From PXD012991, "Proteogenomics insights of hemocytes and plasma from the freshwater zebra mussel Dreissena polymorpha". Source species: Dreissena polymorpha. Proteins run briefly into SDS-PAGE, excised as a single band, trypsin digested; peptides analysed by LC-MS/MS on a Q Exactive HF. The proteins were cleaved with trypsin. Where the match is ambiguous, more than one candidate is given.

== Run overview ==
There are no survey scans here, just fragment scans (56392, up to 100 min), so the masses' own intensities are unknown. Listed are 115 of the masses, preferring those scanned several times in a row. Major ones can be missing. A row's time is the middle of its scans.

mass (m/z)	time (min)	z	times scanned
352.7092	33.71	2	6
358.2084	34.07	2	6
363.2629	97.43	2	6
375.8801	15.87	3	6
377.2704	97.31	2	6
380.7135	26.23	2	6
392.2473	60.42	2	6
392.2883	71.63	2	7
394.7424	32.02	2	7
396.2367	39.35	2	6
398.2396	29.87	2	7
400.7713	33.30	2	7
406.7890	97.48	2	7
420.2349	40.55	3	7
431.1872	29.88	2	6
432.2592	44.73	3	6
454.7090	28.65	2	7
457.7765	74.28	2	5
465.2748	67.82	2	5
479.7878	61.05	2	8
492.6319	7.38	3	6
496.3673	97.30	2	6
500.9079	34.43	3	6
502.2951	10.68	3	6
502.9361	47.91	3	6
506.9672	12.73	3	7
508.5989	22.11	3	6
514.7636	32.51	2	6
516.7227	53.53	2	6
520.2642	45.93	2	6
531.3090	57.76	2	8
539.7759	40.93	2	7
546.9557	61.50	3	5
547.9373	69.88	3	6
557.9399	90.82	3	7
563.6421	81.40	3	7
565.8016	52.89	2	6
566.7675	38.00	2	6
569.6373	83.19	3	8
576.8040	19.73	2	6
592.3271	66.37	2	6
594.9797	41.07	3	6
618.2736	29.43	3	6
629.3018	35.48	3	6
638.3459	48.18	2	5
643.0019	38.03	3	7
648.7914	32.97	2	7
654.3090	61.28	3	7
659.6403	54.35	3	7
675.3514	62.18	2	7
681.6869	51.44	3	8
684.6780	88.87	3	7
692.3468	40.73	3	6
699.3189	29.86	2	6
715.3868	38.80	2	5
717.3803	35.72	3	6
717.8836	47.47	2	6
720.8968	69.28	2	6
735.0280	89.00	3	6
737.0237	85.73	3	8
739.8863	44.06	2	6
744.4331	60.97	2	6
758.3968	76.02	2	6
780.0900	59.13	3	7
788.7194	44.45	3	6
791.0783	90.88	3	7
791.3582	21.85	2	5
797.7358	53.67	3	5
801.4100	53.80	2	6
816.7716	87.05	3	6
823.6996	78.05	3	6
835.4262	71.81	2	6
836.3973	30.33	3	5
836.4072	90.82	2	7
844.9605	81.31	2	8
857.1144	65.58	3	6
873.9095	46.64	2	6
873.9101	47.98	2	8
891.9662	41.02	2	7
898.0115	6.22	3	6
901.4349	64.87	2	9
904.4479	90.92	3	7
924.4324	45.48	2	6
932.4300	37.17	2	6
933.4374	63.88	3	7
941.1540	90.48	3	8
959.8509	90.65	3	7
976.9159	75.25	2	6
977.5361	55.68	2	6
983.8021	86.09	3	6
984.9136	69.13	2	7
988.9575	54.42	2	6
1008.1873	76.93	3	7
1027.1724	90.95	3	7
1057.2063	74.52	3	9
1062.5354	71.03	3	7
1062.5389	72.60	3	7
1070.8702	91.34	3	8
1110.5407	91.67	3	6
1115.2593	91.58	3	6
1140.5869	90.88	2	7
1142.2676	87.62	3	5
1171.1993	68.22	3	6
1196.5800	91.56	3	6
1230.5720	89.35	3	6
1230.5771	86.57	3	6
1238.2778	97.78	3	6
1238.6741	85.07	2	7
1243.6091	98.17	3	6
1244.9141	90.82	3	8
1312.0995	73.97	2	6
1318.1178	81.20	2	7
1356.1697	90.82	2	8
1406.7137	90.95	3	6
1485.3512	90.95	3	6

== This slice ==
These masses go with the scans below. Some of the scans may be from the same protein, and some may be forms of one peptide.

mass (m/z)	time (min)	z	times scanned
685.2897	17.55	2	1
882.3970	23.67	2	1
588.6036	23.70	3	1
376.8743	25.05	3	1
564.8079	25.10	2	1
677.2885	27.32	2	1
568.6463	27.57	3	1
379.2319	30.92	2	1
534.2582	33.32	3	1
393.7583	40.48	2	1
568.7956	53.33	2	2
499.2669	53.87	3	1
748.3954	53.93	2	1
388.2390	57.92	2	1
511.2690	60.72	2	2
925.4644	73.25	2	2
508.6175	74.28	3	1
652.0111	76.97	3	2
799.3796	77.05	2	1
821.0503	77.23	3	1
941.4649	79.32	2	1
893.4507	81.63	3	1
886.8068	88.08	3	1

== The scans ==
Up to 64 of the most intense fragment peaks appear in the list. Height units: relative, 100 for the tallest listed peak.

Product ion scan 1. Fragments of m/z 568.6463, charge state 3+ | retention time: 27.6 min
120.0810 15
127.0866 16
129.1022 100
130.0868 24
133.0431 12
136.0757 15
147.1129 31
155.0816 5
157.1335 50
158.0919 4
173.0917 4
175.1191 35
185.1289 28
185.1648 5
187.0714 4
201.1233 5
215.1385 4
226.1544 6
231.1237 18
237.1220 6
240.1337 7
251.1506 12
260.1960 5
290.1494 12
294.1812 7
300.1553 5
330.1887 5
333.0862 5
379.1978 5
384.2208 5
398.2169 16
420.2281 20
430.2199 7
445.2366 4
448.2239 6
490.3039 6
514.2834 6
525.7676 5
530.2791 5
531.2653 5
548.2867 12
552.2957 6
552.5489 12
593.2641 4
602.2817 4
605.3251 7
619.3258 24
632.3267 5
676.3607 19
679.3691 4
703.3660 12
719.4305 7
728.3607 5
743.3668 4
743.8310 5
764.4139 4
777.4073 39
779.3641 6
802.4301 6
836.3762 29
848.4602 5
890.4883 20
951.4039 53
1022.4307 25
Best candidate: EAKHPIHLTADTTLR with an M+1 precursor
Certainty: highly likely
Other candidates: -
Marked peaks:
ion	m/z
y1+	175.1191
y4+	490.3039
y5+	605.3251
y6+	676.3607
y7+	777.4073
y8+	890.4883
b9++	514.2834
y1-NH3+	158.0919
y12-NH3++	679.3691
b4-H2O+	448.2239
b7-H2O++	398.2169
a2+	173.0917

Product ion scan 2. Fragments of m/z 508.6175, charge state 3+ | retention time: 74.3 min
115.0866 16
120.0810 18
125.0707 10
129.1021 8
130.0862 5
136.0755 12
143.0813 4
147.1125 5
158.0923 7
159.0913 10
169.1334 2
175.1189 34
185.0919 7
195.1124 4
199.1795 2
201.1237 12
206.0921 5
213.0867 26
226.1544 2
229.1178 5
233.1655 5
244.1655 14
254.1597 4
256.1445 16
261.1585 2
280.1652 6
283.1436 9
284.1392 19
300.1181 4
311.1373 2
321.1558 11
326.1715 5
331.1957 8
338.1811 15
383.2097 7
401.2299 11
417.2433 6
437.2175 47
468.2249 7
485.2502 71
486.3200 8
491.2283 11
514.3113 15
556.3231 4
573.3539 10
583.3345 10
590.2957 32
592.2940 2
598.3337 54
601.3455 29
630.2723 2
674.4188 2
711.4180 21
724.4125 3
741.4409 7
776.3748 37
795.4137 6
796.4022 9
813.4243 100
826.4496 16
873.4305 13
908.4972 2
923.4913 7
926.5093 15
Best candidate: RPFLSPDIIFYR
Certainty: almost certain
Other candidates: -
Marked peaks:
ion	m/z
y1+	175.1189
y2+	338.1811
y3+	485.2502
y4+	598.3337
y5+	711.4180
y6+	826.4496
y7+	923.4913
b2+	254.1597
b3+	401.2299
b4+	514.3113
b5+	601.3455
b7+	813.4243
b8+	926.5093
y1-NH3+	158.0923
y2-NH3+	321.1558
y3-NH3+	468.2249
b5-H2O+	583.3345
b7-H2O+	795.4137
b7-NH3+	796.4022
b8-H2O+	908.4972
a4+	486.3200
a5+	573.3539
internal SP	185.0919
internal LS	201.1237
internal PD	213.0867
internal DI	229.1178
internal FL-CO	233.1655
internal FL	261.1585
internal FY-CO	283.1436
internal SPD	300.1181
internal FY	311.1373
internal PDI	326.1715
Imm-F	120.0810
Imm-Y	136.0755

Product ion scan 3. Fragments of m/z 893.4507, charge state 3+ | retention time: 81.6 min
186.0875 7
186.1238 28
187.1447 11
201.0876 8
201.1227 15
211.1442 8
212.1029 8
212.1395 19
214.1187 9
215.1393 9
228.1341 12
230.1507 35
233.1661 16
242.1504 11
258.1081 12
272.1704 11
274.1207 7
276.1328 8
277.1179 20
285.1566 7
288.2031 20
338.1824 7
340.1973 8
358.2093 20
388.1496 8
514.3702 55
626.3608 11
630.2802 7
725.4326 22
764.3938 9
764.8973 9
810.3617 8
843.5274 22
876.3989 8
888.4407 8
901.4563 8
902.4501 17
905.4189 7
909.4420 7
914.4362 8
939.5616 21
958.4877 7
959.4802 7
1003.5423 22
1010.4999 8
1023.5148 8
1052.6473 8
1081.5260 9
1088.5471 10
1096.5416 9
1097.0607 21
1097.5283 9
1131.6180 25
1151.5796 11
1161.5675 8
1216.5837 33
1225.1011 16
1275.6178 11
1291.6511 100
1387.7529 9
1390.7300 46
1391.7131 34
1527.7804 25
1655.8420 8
Best candidate: TKQEFELFQHVC(cam)QC(cam)TLDIILR
Certainty: almost certain
Other candidates: -
Marked peaks:
ion	m/z
y2+	288.2031
y4+	514.3702
y7+	843.5274
y9+	1131.6180
y10+	1291.6511
y11+	1390.7300
y12+	1527.7804
y12++	764.3938
y13+	1655.8420
y15++	958.4877
y17++	1096.5416
y19++	1225.1011
b2+	230.1507
b3+	358.2093
b8+	1023.5148
b9+	1151.5796
y19-NH3++	1216.5837
b2-H2O+	212.1395
b3-H2O+	340.1973
internal TL-CO	187.1447
internal TL	215.1393
internal QE	258.1081
internal FQ	276.1328
internal EF	277.1179
y12++ iso1	764.8973

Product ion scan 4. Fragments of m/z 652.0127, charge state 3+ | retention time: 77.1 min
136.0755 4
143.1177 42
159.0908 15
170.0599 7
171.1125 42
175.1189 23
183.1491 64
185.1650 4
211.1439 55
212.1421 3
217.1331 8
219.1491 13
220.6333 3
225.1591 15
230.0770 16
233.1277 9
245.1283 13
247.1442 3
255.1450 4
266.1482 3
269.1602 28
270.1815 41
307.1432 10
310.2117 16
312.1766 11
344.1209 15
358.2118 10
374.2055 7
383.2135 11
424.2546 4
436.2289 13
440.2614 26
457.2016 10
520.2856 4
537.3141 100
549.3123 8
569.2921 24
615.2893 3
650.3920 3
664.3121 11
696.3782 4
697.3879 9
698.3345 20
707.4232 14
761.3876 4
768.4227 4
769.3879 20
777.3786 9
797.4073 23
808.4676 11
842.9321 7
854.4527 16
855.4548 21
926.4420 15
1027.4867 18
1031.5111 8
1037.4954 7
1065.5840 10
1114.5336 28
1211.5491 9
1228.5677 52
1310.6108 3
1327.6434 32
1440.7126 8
Best candidate: GLVFPLVNSTEVEWAHR
Certainty: almost certain
Other candidates: -
Marked peaks:
ion	m/z
y1+	175.1189
y2+	312.1766
y3+	383.2135
y4+	569.2921
y5+	698.3345
y6+	797.4073
y7+	926.4420
y8+	1027.4867
y9+	1114.5336
y10+	1228.5677
y11+	1327.6434
y11++	664.3121
y12+	1440.7126
y13++	769.3879
y14++	842.9321
b2+	171.1125
b3+	270.1815
y10-NH3+	1211.5491
y11-NH3+	1310.6108
a2+	143.1177
internal PL-CO	183.1491
internal PL	211.1439
internal FP-CO	217.1331
internal VF-CO	219.1491
internal FP	245.1283
internal VF	247.1442
internal PLV	310.2117
internal FPL	358.2118
internal PLVN	424.2546
Imm-W	159.0908

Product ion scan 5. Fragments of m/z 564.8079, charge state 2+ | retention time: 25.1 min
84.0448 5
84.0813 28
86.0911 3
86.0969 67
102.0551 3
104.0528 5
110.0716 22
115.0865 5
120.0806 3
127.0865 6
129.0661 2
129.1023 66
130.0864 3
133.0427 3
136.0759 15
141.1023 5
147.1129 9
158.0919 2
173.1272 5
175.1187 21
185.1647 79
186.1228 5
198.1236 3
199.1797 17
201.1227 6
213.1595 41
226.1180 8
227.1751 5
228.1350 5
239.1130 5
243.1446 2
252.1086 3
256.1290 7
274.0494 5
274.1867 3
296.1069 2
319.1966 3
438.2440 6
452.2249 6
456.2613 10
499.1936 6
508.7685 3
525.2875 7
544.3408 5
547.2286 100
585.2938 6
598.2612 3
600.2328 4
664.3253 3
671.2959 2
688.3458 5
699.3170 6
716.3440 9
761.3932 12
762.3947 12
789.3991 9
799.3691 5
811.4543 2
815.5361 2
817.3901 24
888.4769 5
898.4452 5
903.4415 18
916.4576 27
Best candidate: VIVTMEHTAK
Certainty: almost certain
Other candidates: -
Marked peaks:
ion	m/z
y1+	147.1129
y3+	319.1966
y4+	456.2613
y5+	585.2938
y6+	716.3440
y7+	817.3901
y8+	916.4576
b2+	213.1595
y1-H2O+	129.1023
y1-NH3+	130.0864
y2-NH3+	201.1227
y4-H2O+	438.2440
y6-NH3+	699.3170
y7-H2O+	799.3691
y8-H2O+	898.4452
a2+	185.1647
internal HT	239.1130
Imm-E-H2O	84.0448
Imm-K-NH3	84.0813
Imm-L/I	86.0969
Imm-E	102.0551
Imm-M	104.0528
Imm-H	110.0716

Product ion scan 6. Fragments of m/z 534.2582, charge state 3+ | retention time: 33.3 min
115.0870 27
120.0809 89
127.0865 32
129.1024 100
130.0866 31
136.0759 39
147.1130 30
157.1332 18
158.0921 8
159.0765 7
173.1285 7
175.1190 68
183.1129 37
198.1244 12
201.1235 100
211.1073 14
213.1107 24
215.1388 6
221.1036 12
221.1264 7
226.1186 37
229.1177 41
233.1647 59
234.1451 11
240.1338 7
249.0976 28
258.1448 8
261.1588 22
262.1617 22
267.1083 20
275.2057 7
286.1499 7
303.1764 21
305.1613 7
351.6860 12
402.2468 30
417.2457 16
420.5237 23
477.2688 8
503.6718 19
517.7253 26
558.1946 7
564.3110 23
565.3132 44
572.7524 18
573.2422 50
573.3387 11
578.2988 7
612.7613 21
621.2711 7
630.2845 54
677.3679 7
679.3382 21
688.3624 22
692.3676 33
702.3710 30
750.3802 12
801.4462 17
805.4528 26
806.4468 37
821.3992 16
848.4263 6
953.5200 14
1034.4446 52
Best candidate: EVLPQGC(cam)DHYVQR
Certainty: almost certain
Other candidates: -
Marked peaks:
ion	m/z
y1+	175.1190
y2+	303.1764
y3+	402.2468
y4+	565.3132
y5+	702.3710
y5++	351.6860
y8+	1034.4446
y8++	517.7253
y10++	630.2845
y10+++	420.5237
b2+	229.1177
y1-NH3+	158.0921
y2-NH3+	286.1499
y9-H2O++	572.7524
y9-NH3++	573.2422
y10-H2O++	621.2711
b2-H2O+	211.1073
a2+	201.1235
internal PQGC(cam)D	558.1946
Imm-Y	136.0759

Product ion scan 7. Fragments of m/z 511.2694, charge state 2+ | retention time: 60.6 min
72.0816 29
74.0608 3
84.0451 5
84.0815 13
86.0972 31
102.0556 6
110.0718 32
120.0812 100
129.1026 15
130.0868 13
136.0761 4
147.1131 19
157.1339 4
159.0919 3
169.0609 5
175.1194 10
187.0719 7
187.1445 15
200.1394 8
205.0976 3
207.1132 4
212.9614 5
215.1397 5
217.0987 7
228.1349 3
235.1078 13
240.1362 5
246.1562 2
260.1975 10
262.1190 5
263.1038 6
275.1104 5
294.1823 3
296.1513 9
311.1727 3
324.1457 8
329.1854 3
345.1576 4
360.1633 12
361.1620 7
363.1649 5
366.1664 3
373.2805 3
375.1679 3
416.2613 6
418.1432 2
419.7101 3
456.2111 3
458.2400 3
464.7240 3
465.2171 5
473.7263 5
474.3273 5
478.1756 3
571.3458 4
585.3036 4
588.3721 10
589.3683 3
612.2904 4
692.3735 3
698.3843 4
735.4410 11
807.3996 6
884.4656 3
Best candidate: HWLFGSFK
Certainty: highly likely
Other candidates: -
Marked peaks:
ion	m/z
y1+	147.1131
y2+	294.1823
y5+	585.3036
y6+	698.3843
y7+	884.4656
b2+	324.1457
y1-H2O+	129.1026
y1-NH3+	130.0868
a2+	296.1513
internal FG	205.0976
internal SF-CO	207.1132
internal SF-H2O	217.0987
internal SF	235.1078
Imm-K-NH3	84.0815
Imm-L/I	86.0972
Imm-H	110.0718
Imm-F	120.0812
Imm-W	159.0919
Likely interfering peptide: EGVFNTIIK (2+, m/z 510.79): b2+ 187.0719, y2+ 260.1975, y3+ 373.2805, y4+ 474.3273, y5+ 588.3721, y6+ 735.4410

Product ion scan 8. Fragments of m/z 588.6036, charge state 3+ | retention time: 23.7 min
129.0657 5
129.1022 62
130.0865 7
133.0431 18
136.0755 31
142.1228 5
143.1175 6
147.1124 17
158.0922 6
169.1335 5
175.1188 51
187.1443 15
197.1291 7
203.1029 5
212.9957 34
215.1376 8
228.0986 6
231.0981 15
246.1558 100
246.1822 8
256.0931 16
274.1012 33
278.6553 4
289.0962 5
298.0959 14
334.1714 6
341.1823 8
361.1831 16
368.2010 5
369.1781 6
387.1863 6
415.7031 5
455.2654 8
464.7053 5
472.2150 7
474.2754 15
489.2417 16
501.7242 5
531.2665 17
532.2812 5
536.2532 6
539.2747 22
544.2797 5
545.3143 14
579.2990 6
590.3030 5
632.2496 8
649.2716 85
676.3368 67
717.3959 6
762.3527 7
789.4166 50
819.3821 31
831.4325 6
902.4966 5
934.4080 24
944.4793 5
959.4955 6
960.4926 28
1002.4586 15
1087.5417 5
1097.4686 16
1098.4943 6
Best candidate: KLC(cam)HQYDGIC(cam)QDAR
Certainty: almost certain
Other candidates: -
Marked peaks:
ion	m/z
y1+	175.1188
y2+	246.1558
y3+	361.1831
y4+	489.2417
y5+	649.2716
y6+	762.3527
y7+	819.3821
y8+	934.4080
y9+	1097.4686
b4+	539.2747
b5++	334.1714
b6++	415.7031
b8++	501.7242
y1-NH3+	158.0922
y4-NH3+	472.2150
y5-NH3+	632.2496
b7-NH3++	464.7053
b9-NH3+	1098.4943
internal C(cam)Q	289.0962
internal C(cam)H	298.0959
Imm-C(cam)	133.0431
Imm-Y	136.0755

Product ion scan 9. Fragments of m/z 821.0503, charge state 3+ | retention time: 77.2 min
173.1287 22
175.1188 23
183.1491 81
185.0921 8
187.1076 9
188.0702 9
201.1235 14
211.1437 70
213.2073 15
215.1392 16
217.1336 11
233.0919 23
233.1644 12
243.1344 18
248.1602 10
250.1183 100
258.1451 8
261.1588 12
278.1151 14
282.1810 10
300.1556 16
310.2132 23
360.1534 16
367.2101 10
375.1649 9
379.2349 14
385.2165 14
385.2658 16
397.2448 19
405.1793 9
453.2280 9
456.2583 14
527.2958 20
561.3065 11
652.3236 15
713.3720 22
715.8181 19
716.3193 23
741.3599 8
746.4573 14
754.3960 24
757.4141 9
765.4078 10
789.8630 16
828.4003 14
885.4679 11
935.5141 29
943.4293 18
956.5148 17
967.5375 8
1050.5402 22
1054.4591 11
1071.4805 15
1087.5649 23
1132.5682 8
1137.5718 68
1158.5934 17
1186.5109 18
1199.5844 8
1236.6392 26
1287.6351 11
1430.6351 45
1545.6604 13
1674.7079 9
Best candidate: NYPIVSIEDPFDQDDWAAHTK
Certainty: more likely than not
Other candidates: -
Marked peaks:
ion	m/z
y2+	248.1602
y3+	385.2165
y4+	456.2583
y5+	527.2958
y6+	713.3720
y7+	828.4003
y8+	943.4293
y9+	1071.4805
y10+	1186.5109
y12+	1430.6351
y12++	715.8181
y13+	1545.6604
y14+	1674.7079
b2+	278.1151
b3+	375.1649
y3-H2O+	367.2101
y9-NH3+	1054.4591
a2+	250.1183
internal PIV	310.2132
internal DPF	360.1534
internal PIVS	397.2448
y12++ iso1	716.3193

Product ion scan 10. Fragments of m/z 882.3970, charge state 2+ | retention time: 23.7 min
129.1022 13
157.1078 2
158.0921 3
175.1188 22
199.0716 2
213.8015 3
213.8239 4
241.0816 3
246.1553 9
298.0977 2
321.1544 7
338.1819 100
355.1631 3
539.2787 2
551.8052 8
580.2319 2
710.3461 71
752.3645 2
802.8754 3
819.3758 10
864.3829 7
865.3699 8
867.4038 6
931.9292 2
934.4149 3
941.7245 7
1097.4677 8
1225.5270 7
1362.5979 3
Same neutral mass as scan 8, in a different charge state and at about the same time. Recurring here: scan 8's b4+, y1+, y2+, y7+, y8+ and y9+.
Best candidate: KLC(cam)HQYDGIC(cam)QDAR
Certainty: highly likely
Other candidates: -
Marked peaks:
ion	m/z
y1+	175.1188
y2+	246.1553
y7+	819.3758
y8+	934.4149
y9+	1097.4677
y10+	1225.5270
y11+	1362.5979
b4+	539.2787
y1-H2O+	157.1078
y1-NH3+	158.0921

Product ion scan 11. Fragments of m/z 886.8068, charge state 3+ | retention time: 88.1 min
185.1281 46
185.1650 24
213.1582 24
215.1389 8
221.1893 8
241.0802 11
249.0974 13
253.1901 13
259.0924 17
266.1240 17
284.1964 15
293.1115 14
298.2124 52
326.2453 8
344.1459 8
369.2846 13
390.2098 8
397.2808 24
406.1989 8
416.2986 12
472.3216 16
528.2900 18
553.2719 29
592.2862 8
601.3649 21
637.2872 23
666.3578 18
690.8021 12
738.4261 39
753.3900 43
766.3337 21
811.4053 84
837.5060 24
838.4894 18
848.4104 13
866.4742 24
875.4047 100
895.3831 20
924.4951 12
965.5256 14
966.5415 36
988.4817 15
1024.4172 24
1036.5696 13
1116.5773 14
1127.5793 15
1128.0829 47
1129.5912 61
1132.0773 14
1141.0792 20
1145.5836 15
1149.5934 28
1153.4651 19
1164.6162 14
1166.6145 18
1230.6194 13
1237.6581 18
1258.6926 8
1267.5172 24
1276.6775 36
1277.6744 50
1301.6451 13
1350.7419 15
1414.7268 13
Best candidate: LAIVLEYVEDVLANKIPADNVM(ox)GR
Certainty: highly likely
Other candidates: -
Marked peaks:
ion	m/z
y5+	592.2862
y8+	875.4047
y9+	988.4817
y10+	1116.5773
y11+	1230.6194
y12+	1301.6451
y13+	1414.7268
y22++	1237.6581
b2+	185.1281
b3+	298.2124
b4+	397.2808
y5-CH4SO+	528.2900
y8-CH4SO+	811.4053
y13-CH4SO+	1350.7419
b10-H2O+	1127.5793
a4+	369.2846
internal AIV	284.1964
internal IVL	326.2453
internal VED	344.1459
internal LEY	406.1989
Likely interfering peptide: HQEEIEEEENLFYEVHEVVVR (3+, m/z 886.09): b2+ 266.1240, y4+ 472.3216, y5+ 601.3649, y6+ 738.4261, b6+ 766.3337, b7+ 895.3831, y8+ 966.5415, b8+ 1024.4172, y9+ 1129.5912, b9+ 1153.4651

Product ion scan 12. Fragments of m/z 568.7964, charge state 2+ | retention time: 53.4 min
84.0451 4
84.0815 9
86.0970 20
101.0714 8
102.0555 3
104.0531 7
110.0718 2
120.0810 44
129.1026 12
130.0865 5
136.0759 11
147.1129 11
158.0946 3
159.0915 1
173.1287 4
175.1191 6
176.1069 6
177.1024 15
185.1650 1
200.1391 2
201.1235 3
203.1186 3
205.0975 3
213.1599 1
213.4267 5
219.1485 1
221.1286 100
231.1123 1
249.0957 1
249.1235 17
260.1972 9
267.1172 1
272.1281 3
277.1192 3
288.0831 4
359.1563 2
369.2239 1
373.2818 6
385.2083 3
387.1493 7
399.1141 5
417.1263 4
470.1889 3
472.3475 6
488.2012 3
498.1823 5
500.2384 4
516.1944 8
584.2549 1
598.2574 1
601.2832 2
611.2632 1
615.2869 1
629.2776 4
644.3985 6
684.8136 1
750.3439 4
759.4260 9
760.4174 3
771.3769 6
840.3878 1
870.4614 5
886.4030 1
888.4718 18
Best candidate: TFEHKM(ox)SLK
Certainty: less likely
Other candidates: -
Marked peaks:
ion	m/z
y1+	147.1129
y2+	260.1972
y6+	759.4260
b2+	249.1235
y1-H2O+	129.1026
y1-NH3+	130.0865
b2-H2O+	231.1123
a2+	221.1286
internal SL-CO	173.1287
internal SL	201.1235
internal FE	277.1192
Imm-E-H2O	84.0451
Imm-K-NH3	84.0815
Imm-L/I	86.0970
Imm-E	102.0555
Imm-M	104.0531
Imm-H	110.0718
Imm-F	120.0810

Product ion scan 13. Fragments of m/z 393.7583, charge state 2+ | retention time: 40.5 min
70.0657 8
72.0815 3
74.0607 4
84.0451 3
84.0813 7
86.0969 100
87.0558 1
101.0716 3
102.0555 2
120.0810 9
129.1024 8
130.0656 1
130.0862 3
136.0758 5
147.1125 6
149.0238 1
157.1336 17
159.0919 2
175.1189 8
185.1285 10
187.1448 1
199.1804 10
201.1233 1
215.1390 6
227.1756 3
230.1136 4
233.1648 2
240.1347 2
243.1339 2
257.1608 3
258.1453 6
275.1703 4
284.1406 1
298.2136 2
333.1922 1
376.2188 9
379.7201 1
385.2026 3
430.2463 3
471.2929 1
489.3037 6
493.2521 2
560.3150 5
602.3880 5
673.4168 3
Best candidate: LAILTQK
Certainty: almost certain
Other candidates: -
Marked peaks:
ion	m/z
y1+	147.1125
y2+	275.1703
y3+	376.2188
y4+	489.3037
y5+	602.3880
y6+	673.4168
b2+	185.1285
b3+	298.2136
y1-H2O+	129.1024
y1-NH3+	130.0862
y2-H2O+	257.1608
y2-NH3+	258.1453
y4-H2O+	471.2929
a2+	157.1336
internal LT-CO	187.1448
internal IL-CO	199.1804
internal LT	215.1390
internal IL	227.1756
internal TQ	230.1136
Imm-T	74.0607
Imm-Q-NH3	84.0451
Imm-K-NH3	84.0813
Imm-L/I	86.0969
Imm-Q	101.0716

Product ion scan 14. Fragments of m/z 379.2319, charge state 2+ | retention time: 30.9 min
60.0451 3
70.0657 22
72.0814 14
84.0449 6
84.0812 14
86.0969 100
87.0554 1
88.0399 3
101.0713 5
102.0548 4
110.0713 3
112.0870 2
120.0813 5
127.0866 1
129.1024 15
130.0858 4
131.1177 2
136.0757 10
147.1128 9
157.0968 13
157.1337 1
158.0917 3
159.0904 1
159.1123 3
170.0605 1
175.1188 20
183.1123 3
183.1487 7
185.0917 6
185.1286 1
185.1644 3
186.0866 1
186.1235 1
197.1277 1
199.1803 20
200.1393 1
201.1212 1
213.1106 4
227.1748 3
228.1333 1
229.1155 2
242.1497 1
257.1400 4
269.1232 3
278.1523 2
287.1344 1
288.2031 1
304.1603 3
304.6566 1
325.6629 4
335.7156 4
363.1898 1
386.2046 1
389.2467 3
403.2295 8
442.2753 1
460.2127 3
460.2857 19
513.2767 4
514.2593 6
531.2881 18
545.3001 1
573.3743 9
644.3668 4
Best candidate: LLAGDIR
Certainty: about even
Other candidates: SPIATIR, less likely
More than one sequence is compatible with the scan.
Marked peaks under the best match:
ion	m/z
y1+	175.1188
y2+	288.2031
y3+	403.2295
y5+	531.2881
y6+	644.3668
b2+	227.1748
y1-NH3+	158.0917
y3-NH3+	386.2046
y5-H2O+	513.2767
y5-NH3+	514.2593
y5-H2O++	257.1400
a2+	199.1803
internal LA-CO	157.1337
internal LA	185.1286
internal LAG	242.1497
Imm-L/I	86.0969
Imm-D	88.0399
Imm-R-NH3	112.0870

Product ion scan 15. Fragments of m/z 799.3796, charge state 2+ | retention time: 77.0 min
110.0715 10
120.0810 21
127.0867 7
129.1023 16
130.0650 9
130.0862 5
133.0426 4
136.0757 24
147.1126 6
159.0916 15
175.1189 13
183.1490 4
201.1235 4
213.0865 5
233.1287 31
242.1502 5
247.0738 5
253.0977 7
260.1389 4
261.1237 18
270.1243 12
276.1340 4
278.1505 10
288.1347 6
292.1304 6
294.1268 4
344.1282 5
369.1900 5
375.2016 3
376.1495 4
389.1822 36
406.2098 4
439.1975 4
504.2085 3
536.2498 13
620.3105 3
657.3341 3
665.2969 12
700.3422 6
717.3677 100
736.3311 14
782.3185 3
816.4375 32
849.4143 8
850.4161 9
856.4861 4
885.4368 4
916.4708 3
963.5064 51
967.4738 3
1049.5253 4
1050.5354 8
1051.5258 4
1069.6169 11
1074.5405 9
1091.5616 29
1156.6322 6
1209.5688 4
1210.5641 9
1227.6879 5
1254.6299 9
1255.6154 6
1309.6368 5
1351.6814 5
Best candidate: MDPYQFVPFSGGPR
Certainty: almost certain
Other candidates: -
Marked peaks:
ion	m/z
y1+	175.1189
y6+	620.3105
y7+	717.3677
y8+	816.4375
y9+	963.5064
y10+	1091.5616
y11+	1254.6299
y12+	1351.6814
b2+	247.0738
b3+	344.1282
b6+	782.3185
y4-NH3+	369.1900
y7-NH3+	700.3422
y10-NH3+	1074.5405
internal DP	213.0865
internal PY-CO	233.1287
internal PY	261.1237
internal QF	276.1340
internal YQ	292.1304
internal QFV	375.2016
internal DPY	376.1495
internal PYQ	389.1822
internal YQF	439.1975
internal DPYQ	504.2085
internal PYQF	536.2498
Imm-F	120.0810
Imm-Y	136.0757

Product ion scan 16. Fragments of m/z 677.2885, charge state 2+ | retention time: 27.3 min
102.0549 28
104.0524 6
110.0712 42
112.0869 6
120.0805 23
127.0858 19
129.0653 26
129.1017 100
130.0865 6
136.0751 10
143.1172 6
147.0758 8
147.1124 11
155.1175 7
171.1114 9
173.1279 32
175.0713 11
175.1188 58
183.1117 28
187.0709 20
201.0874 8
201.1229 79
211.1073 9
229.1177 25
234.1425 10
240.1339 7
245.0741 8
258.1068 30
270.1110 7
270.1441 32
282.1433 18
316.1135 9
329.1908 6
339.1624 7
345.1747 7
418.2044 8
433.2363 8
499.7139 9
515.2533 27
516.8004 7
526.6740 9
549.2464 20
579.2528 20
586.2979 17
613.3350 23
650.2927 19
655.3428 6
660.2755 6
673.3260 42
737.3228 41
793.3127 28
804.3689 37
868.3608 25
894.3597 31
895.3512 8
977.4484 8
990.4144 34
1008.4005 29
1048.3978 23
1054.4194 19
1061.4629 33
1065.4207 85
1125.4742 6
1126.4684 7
Best candidate: EVAGEMSAGEAM(ox)R
Certainty: highly likely
Other candidates: -
Marked peaks:
ion	m/z
y1+	175.1188
y5+	579.2528
y6+	650.2927
y7+	737.3228
y8+	868.3608
y10+	1054.4194
y11+	1125.4742
b2+	229.1177
y3-CH4SO+	329.1908
y5-CH4SO+	515.2533
y7-CH4SO+	673.3260
y8-CH4SO+	804.3689
y11-CH4SO+	1061.4629
b2-H2O+	211.1073
b3-H2O+	282.1433
b4-H2O+	339.1624
a1+	102.0549
a2+	201.1229
internal AGE	258.1068
Imm-M	104.0524
Imm-R-NH3	112.0869
y11+ iso1	1126.4684

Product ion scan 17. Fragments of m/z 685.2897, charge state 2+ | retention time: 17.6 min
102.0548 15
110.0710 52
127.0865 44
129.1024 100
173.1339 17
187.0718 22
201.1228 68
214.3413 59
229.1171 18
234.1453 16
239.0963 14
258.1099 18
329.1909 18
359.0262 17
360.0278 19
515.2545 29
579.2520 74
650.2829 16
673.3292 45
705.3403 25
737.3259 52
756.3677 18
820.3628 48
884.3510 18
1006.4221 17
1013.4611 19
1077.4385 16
Compared with scan 16, this peptide measures about 16.00 Da heavier. The peaks in common include that scan's b2+, y5+, y6+ and y7+. Moved by the same mass: scan 16's y8+ to 884.3510.
Best candidate: EVAGEM(ox)SAGEAM(ox)R
Certainty: highly likely
Other candidates: -
Marked peaks:
ion	m/z
y5+	579.2520
y6+	650.2829
y7+	737.3259
y8+	884.3510
b2+	229.1171
y3-CH4SO+	329.1909
y5-CH4SO+	515.2545
y10-CH4SO+	1006.4221
a1+	102.0548
a2+	201.1228

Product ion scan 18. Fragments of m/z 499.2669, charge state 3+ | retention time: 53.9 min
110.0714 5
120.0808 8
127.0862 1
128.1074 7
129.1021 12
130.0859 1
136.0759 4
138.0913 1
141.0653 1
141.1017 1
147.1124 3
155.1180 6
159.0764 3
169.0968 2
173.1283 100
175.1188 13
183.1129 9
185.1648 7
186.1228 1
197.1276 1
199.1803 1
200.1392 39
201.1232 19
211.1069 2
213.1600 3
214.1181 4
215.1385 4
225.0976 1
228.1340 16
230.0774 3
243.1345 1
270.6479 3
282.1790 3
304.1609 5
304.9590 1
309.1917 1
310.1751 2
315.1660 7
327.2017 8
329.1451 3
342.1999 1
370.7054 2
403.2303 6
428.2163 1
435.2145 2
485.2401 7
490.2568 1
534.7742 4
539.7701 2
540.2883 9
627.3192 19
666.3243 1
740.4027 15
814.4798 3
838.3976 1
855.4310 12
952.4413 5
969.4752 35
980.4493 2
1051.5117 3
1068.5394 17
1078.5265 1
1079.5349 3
Best candidate: TVNLVNDLSHVER
Certainty: almost certain
Other candidates: -
Marked peaks:
ion	m/z
y1+	175.1188
y2+	304.1609
y3+	403.2303
y4+	540.2883
y4++	270.6479
y5+	627.3192
y6+	740.4027
y6++	370.7054
y7+	855.4310
y7++	428.2163
y8+	969.4752
y8++	485.2401
y9+	1068.5394
y9++	534.7742
b2+	201.1232
b3+	315.1660
y7-NH3+	838.3976
y8-NH3+	952.4413
y9-NH3+	1051.5117
b2-H2O+	183.1129
a2+	173.1283
internal LV-CO	185.1648
internal VN-CO	186.1228
internal NL-CO	200.1392
internal LV	213.1600
internal VN	214.1181
internal SH	225.0976
internal NL	228.1340
internal ND	230.0774
internal VNL	327.2017
internal VND	329.1451
Imm-H	110.0714

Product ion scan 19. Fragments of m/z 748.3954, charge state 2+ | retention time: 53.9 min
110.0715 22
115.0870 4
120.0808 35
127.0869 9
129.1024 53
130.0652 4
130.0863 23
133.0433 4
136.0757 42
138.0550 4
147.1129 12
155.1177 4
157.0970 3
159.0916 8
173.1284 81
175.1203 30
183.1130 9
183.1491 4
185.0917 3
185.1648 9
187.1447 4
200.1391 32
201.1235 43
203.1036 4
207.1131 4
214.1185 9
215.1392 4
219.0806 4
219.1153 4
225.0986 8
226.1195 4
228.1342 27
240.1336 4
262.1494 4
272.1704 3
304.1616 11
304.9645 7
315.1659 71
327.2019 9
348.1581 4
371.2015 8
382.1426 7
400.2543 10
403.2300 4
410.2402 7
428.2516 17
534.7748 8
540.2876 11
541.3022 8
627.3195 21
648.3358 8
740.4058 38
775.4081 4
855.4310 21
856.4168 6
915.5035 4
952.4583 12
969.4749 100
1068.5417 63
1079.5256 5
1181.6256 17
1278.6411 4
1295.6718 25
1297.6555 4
Same neutral mass as scan 18, at another charge and at about the same time. The peaks in common include that scan's y3+, y4+, y5+, y6+, y7+, y8+, y9+ and y9++.
Best candidate: TVNLVNDLSHVER
Certainty: almost certain
Other candidates: -
Marked peaks:
ion	m/z
y1+	175.1203
y2+	304.1616
y3+	403.2300
y4+	540.2876
y5+	627.3195
y6+	740.4058
y7+	855.4310
y8+	969.4749
y9+	1068.5417
y9++	534.7748
y10+	1181.6256
y11+	1295.6718
y11++	648.3358
b2+	201.1235
b3+	315.1659
b4+	428.2516
y11-NH3+	1278.6411
b2-H2O+	183.1130
b4-H2O+	410.2402
a2+	173.1284
a4+	400.2543
internal NL-CO	200.1391
internal VN	214.1185
internal SH	225.0986
internal NL	228.1342
internal VNL	327.2019
Imm-H	110.0715

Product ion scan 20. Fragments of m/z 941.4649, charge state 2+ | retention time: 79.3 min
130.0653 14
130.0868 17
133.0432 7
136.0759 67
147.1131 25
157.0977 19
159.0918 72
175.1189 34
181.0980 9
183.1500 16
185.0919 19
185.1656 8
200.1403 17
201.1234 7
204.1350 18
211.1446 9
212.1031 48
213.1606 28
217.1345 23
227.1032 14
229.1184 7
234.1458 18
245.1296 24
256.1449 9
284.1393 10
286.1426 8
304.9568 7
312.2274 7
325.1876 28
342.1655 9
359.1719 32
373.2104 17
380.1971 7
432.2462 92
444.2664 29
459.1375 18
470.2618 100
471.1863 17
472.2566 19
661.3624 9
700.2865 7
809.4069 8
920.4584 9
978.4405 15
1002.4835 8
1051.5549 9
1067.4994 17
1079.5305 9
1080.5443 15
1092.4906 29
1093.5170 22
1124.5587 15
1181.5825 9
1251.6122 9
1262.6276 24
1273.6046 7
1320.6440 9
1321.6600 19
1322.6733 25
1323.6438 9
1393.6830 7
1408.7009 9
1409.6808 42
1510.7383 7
Best candidate: FPNIFGIGDC(cam)TNIPTSK with an M+1 precursor
Certainty: almost certain
Other candidates: -
Marked peaks:
ion	m/z
y1+	147.1131
y2+	234.1458
y4+	432.2462
y8+	920.4584
y10+	1092.4906
y13+	1409.6808
b2+	245.1296
b3+	359.1719
b4+	472.2566
y1-NH3+	130.0868
a2+	217.1345
internal IGD	286.1426
internal PNI	325.1876
Imm-C(cam)	133.0432

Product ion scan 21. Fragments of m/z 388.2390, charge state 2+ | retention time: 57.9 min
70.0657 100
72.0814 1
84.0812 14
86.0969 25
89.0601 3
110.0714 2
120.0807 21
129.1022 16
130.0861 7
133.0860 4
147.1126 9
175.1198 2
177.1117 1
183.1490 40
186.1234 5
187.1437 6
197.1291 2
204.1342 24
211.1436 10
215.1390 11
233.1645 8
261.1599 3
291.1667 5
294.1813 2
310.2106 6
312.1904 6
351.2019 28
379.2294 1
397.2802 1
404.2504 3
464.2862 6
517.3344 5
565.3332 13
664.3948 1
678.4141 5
Best candidate: LTLPFGK
Certainty: about even
Other candidates: PIGTIFK, less likely
More than one sequence is compatible with the scan.
Marked peaks under the best match:
ion	m/z
y1+	147.1126
y2+	204.1342
y3+	351.2019
b2+	215.1390
y1-H2O+	129.1022
y1-NH3+	130.0861
y2-H2O+	186.1234
b2-H2O+	197.1291
b3-H2O+	310.2106
a2+	187.1437
prec-H2O++	379.2294
internal LP-CO	183.1490
internal LP	211.1436
internal TLP-H2O	294.1813
internal TLP	312.1904
Imm-P	70.0657
Imm-K-NH3	84.0812
Imm-L/I	86.0969
Imm-F	120.0807

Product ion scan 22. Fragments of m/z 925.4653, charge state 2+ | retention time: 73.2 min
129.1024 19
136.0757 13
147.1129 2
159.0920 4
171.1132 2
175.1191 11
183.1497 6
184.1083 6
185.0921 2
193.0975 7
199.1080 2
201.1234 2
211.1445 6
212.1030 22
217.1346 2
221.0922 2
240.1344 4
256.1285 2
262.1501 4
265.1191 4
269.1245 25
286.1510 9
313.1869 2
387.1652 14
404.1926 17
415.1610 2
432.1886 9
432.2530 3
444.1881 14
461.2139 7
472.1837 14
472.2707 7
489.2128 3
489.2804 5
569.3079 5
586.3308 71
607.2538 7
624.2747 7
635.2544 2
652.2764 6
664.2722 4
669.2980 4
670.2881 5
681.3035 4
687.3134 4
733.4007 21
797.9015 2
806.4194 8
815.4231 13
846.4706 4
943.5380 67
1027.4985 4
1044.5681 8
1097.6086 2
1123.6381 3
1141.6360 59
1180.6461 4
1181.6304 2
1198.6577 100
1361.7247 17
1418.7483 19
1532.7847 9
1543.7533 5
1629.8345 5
Best candidate: GYPNGYGPTPLFPGGLSR
Certainty: almost certain
Other candidates: -
Marked peaks:
ion	m/z
y1+	175.1191
y2+	262.1501
y4+	432.2530
y5+	489.2804
y6+	586.3308
y7+	733.4007
y8+	846.4706
y9+	943.5380
y9++	472.2707
y11+	1141.6360
y12+	1198.6577
y13+	1361.7247
y14+	1418.7483
y15+	1532.7847
y16+	1629.8345
y16++	815.4231
b2+	221.0922
b4+	432.1886
b5+	489.2128
b6+	652.2764
y6-NH3+	569.3079
y11-H2O+	1123.6381
y12-H2O+	1180.6461
y12-NH3+	1181.6304
y16-H2O++	806.4194
b4-NH3+	415.1610
b5-NH3+	472.1837
b6-NH3+	635.2544
a2+	193.0975
a4+	404.1926
a5+	461.2139
a6+	624.2747
internal GL	171.1132
internal PL-CO	183.1497
internal PN-CO	184.1083
internal PT	199.1080
internal LS	201.1234
internal PL	211.1445
internal PN	212.1030
internal GPT	256.1285
internal PNG	269.1245
Imm-Y	136.0757

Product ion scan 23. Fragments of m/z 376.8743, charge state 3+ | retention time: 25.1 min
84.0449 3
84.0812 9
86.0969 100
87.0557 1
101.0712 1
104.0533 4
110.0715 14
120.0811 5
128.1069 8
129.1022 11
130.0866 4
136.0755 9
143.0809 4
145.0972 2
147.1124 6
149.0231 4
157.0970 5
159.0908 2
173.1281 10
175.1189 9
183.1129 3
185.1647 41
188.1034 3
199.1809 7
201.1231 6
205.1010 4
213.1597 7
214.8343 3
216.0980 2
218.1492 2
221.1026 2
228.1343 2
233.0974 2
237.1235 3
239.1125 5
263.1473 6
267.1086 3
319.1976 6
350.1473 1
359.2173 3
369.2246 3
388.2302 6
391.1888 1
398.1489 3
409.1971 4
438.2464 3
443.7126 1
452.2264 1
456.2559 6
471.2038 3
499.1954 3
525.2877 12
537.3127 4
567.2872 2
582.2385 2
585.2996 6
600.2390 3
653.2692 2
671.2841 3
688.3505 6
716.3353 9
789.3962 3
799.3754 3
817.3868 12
Same neutral mass as scan 5, at another charge and at about the same time. Recurring here: scan 5's b2+, y1+, y3+, y4+, y5+, y6+ and y7+.
Best candidate: VIVTMEHTAK
Certainty: almost certain
Other candidates: -
Marked peaks:
ion	m/z
y1+	147.1124
y2+	218.1492
y3+	319.1976
y4+	456.2559
y5+	585.2996
y6+	716.3353
y7+	817.3868
y7++	409.1971
b2+	213.1597
y1-H2O+	129.1022
y1-NH3+	130.0866
y2-NH3+	201.1231
y4-H2O+	438.2464
y5-H2O+	567.2872
y7-H2O+	799.3754
a2+	185.1647
internal TM-CO	205.1010
internal HT-H2O	221.1026
internal TM	233.0974
internal HT	239.1125
internal EH	267.1086
internal MEH	398.1489
internal TMEH	499.1954
Imm-E-H2O	84.0449
Imm-K-NH3	84.0812
Imm-L/I	86.0969
Imm-M	104.0533
Imm-H	110.0715

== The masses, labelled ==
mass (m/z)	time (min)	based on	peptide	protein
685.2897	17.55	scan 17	EVAGEM(ox)SAGEAM(ox)R	Uncharacterized protein (A0A9D4KX91)
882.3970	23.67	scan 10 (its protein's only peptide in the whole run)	KLC(cam)HQYDGIC(cam)QDAR	Uncharacterized protein (A0A9D4BW61) (rests on one peptide)
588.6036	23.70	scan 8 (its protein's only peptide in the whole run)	KLC(cam)HQYDGIC(cam)QDAR	Uncharacterized protein (A0A9D4BW61) (rests on one peptide)
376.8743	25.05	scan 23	VIVTMEHTAK	Uncharacterized protein (A0A9D4KX91)
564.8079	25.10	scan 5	VIVTMEHTAK	Uncharacterized protein (A0A9D4KX91)
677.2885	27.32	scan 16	EVAGEMSAGEAM(ox)R	Uncharacterized protein (A0A9D4KX91)
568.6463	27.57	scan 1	EAKHPIHLTADTTLR with an M+1 precursor	Eukaryotic translation initiation factor 3 subunit F (A0A9D4KHF3)
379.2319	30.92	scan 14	LLAGDIR (only a guess)	-
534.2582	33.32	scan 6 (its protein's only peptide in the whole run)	EVLPQGC(cam)DHYVQR	Sulfide:quinone oxidoreductase, mitochondrial (A0A9D4L8D0) (rests on one peptide)
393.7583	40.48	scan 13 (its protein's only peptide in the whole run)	LAILTQK	Large neutral amino acids transporter small subunit 2 (A0A9D4DWG9) (rests on one peptide)
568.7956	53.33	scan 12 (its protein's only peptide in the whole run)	TFEHKM(ox)SLK (only a guess)	Uncharacterized protein (A0A9D3Z1C5), if the peptide is right (rests on one peptide)
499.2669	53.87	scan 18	TVNLVNDLSHVER	Eukaryotic translation initiation factor 3 subunit F (A0A9D4KHF3)
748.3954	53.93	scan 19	TVNLVNDLSHVER	Eukaryotic translation initiation factor 3 subunit F (A0A9D4KHF3)
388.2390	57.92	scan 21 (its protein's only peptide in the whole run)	LTLPFGK (uncertain)	Uncharacterized protein (A0A9D4CTR0), if the peptide is right (rests on one peptide)
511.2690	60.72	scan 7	HWLFGSFK	Cytochrome P450 (A0A9D4M6Z3)
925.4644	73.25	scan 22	GYPNGYGPTPLFPGGLSR	Glycoside hydrolase family 38 N-terminal domain-containing protein (A0A9D4JLR3)
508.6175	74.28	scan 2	RPFLSPDIIFYR	Cytochrome P450 (A0A9D4M6Z3)
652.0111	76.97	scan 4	GLVFPLVNSTEVEWAHR	COX1
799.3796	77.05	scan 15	MDPYQFVPFSGGPR	Cytochrome P450 (A0A9D4M6Z3)
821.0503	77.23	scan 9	NYPIVSIEDPFDQDDWAAHTK (uncertain)	-
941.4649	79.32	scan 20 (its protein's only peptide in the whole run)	FPNIFGIGDC(cam)TNIPTSK with an M+1 precursor	Sulfide:quinone oxidoreductase, mitochondrial (A0A9D4L8D0) (rests on one peptide)
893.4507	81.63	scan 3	TKQEFELFQHVC(cam)QC(cam)TLDIILR	Cytochrome P450 (A0A9D4M6Z3)
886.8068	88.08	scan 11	LAIVLEYVEDVLANKIPADNVM(ox)GR	Eukaryotic translation initiation factor 3 subunit F (A0A9D4KHF3)

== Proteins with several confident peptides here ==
- Scans 1, 11, 18 and 19: 3 peptides of Eukaryotic translation initiation factor 3 subunit F (DPMN_113388, A0A9D4KHF3). These scans cover residues 108-122, 177-189 and 198-221 of its 273 residues.
- Scans 2, 3, 7 and 15: 4 peptides of Cytochrome P450 (DPMN_035140, A0A9D4M6Z3). These scans cover residues 63-70, 193-213, 248-259 and 455-468 of its 531 residues.
- Scans 5, 16, 17 and 23: 2 peptides of Uncharacterized protein (DPMN_089938, A0A9D4KX91). These scans cover residues 55-67 and 201-210 of its 285 residues.
- Scans 6 and 20: 2 peptides of Sulfide:quinone oxidoreductase, mitochondrial (DPMN_095651, A0A9D4L8D0). These scans cover residues 27-39 and 254-270 of its 376 residues.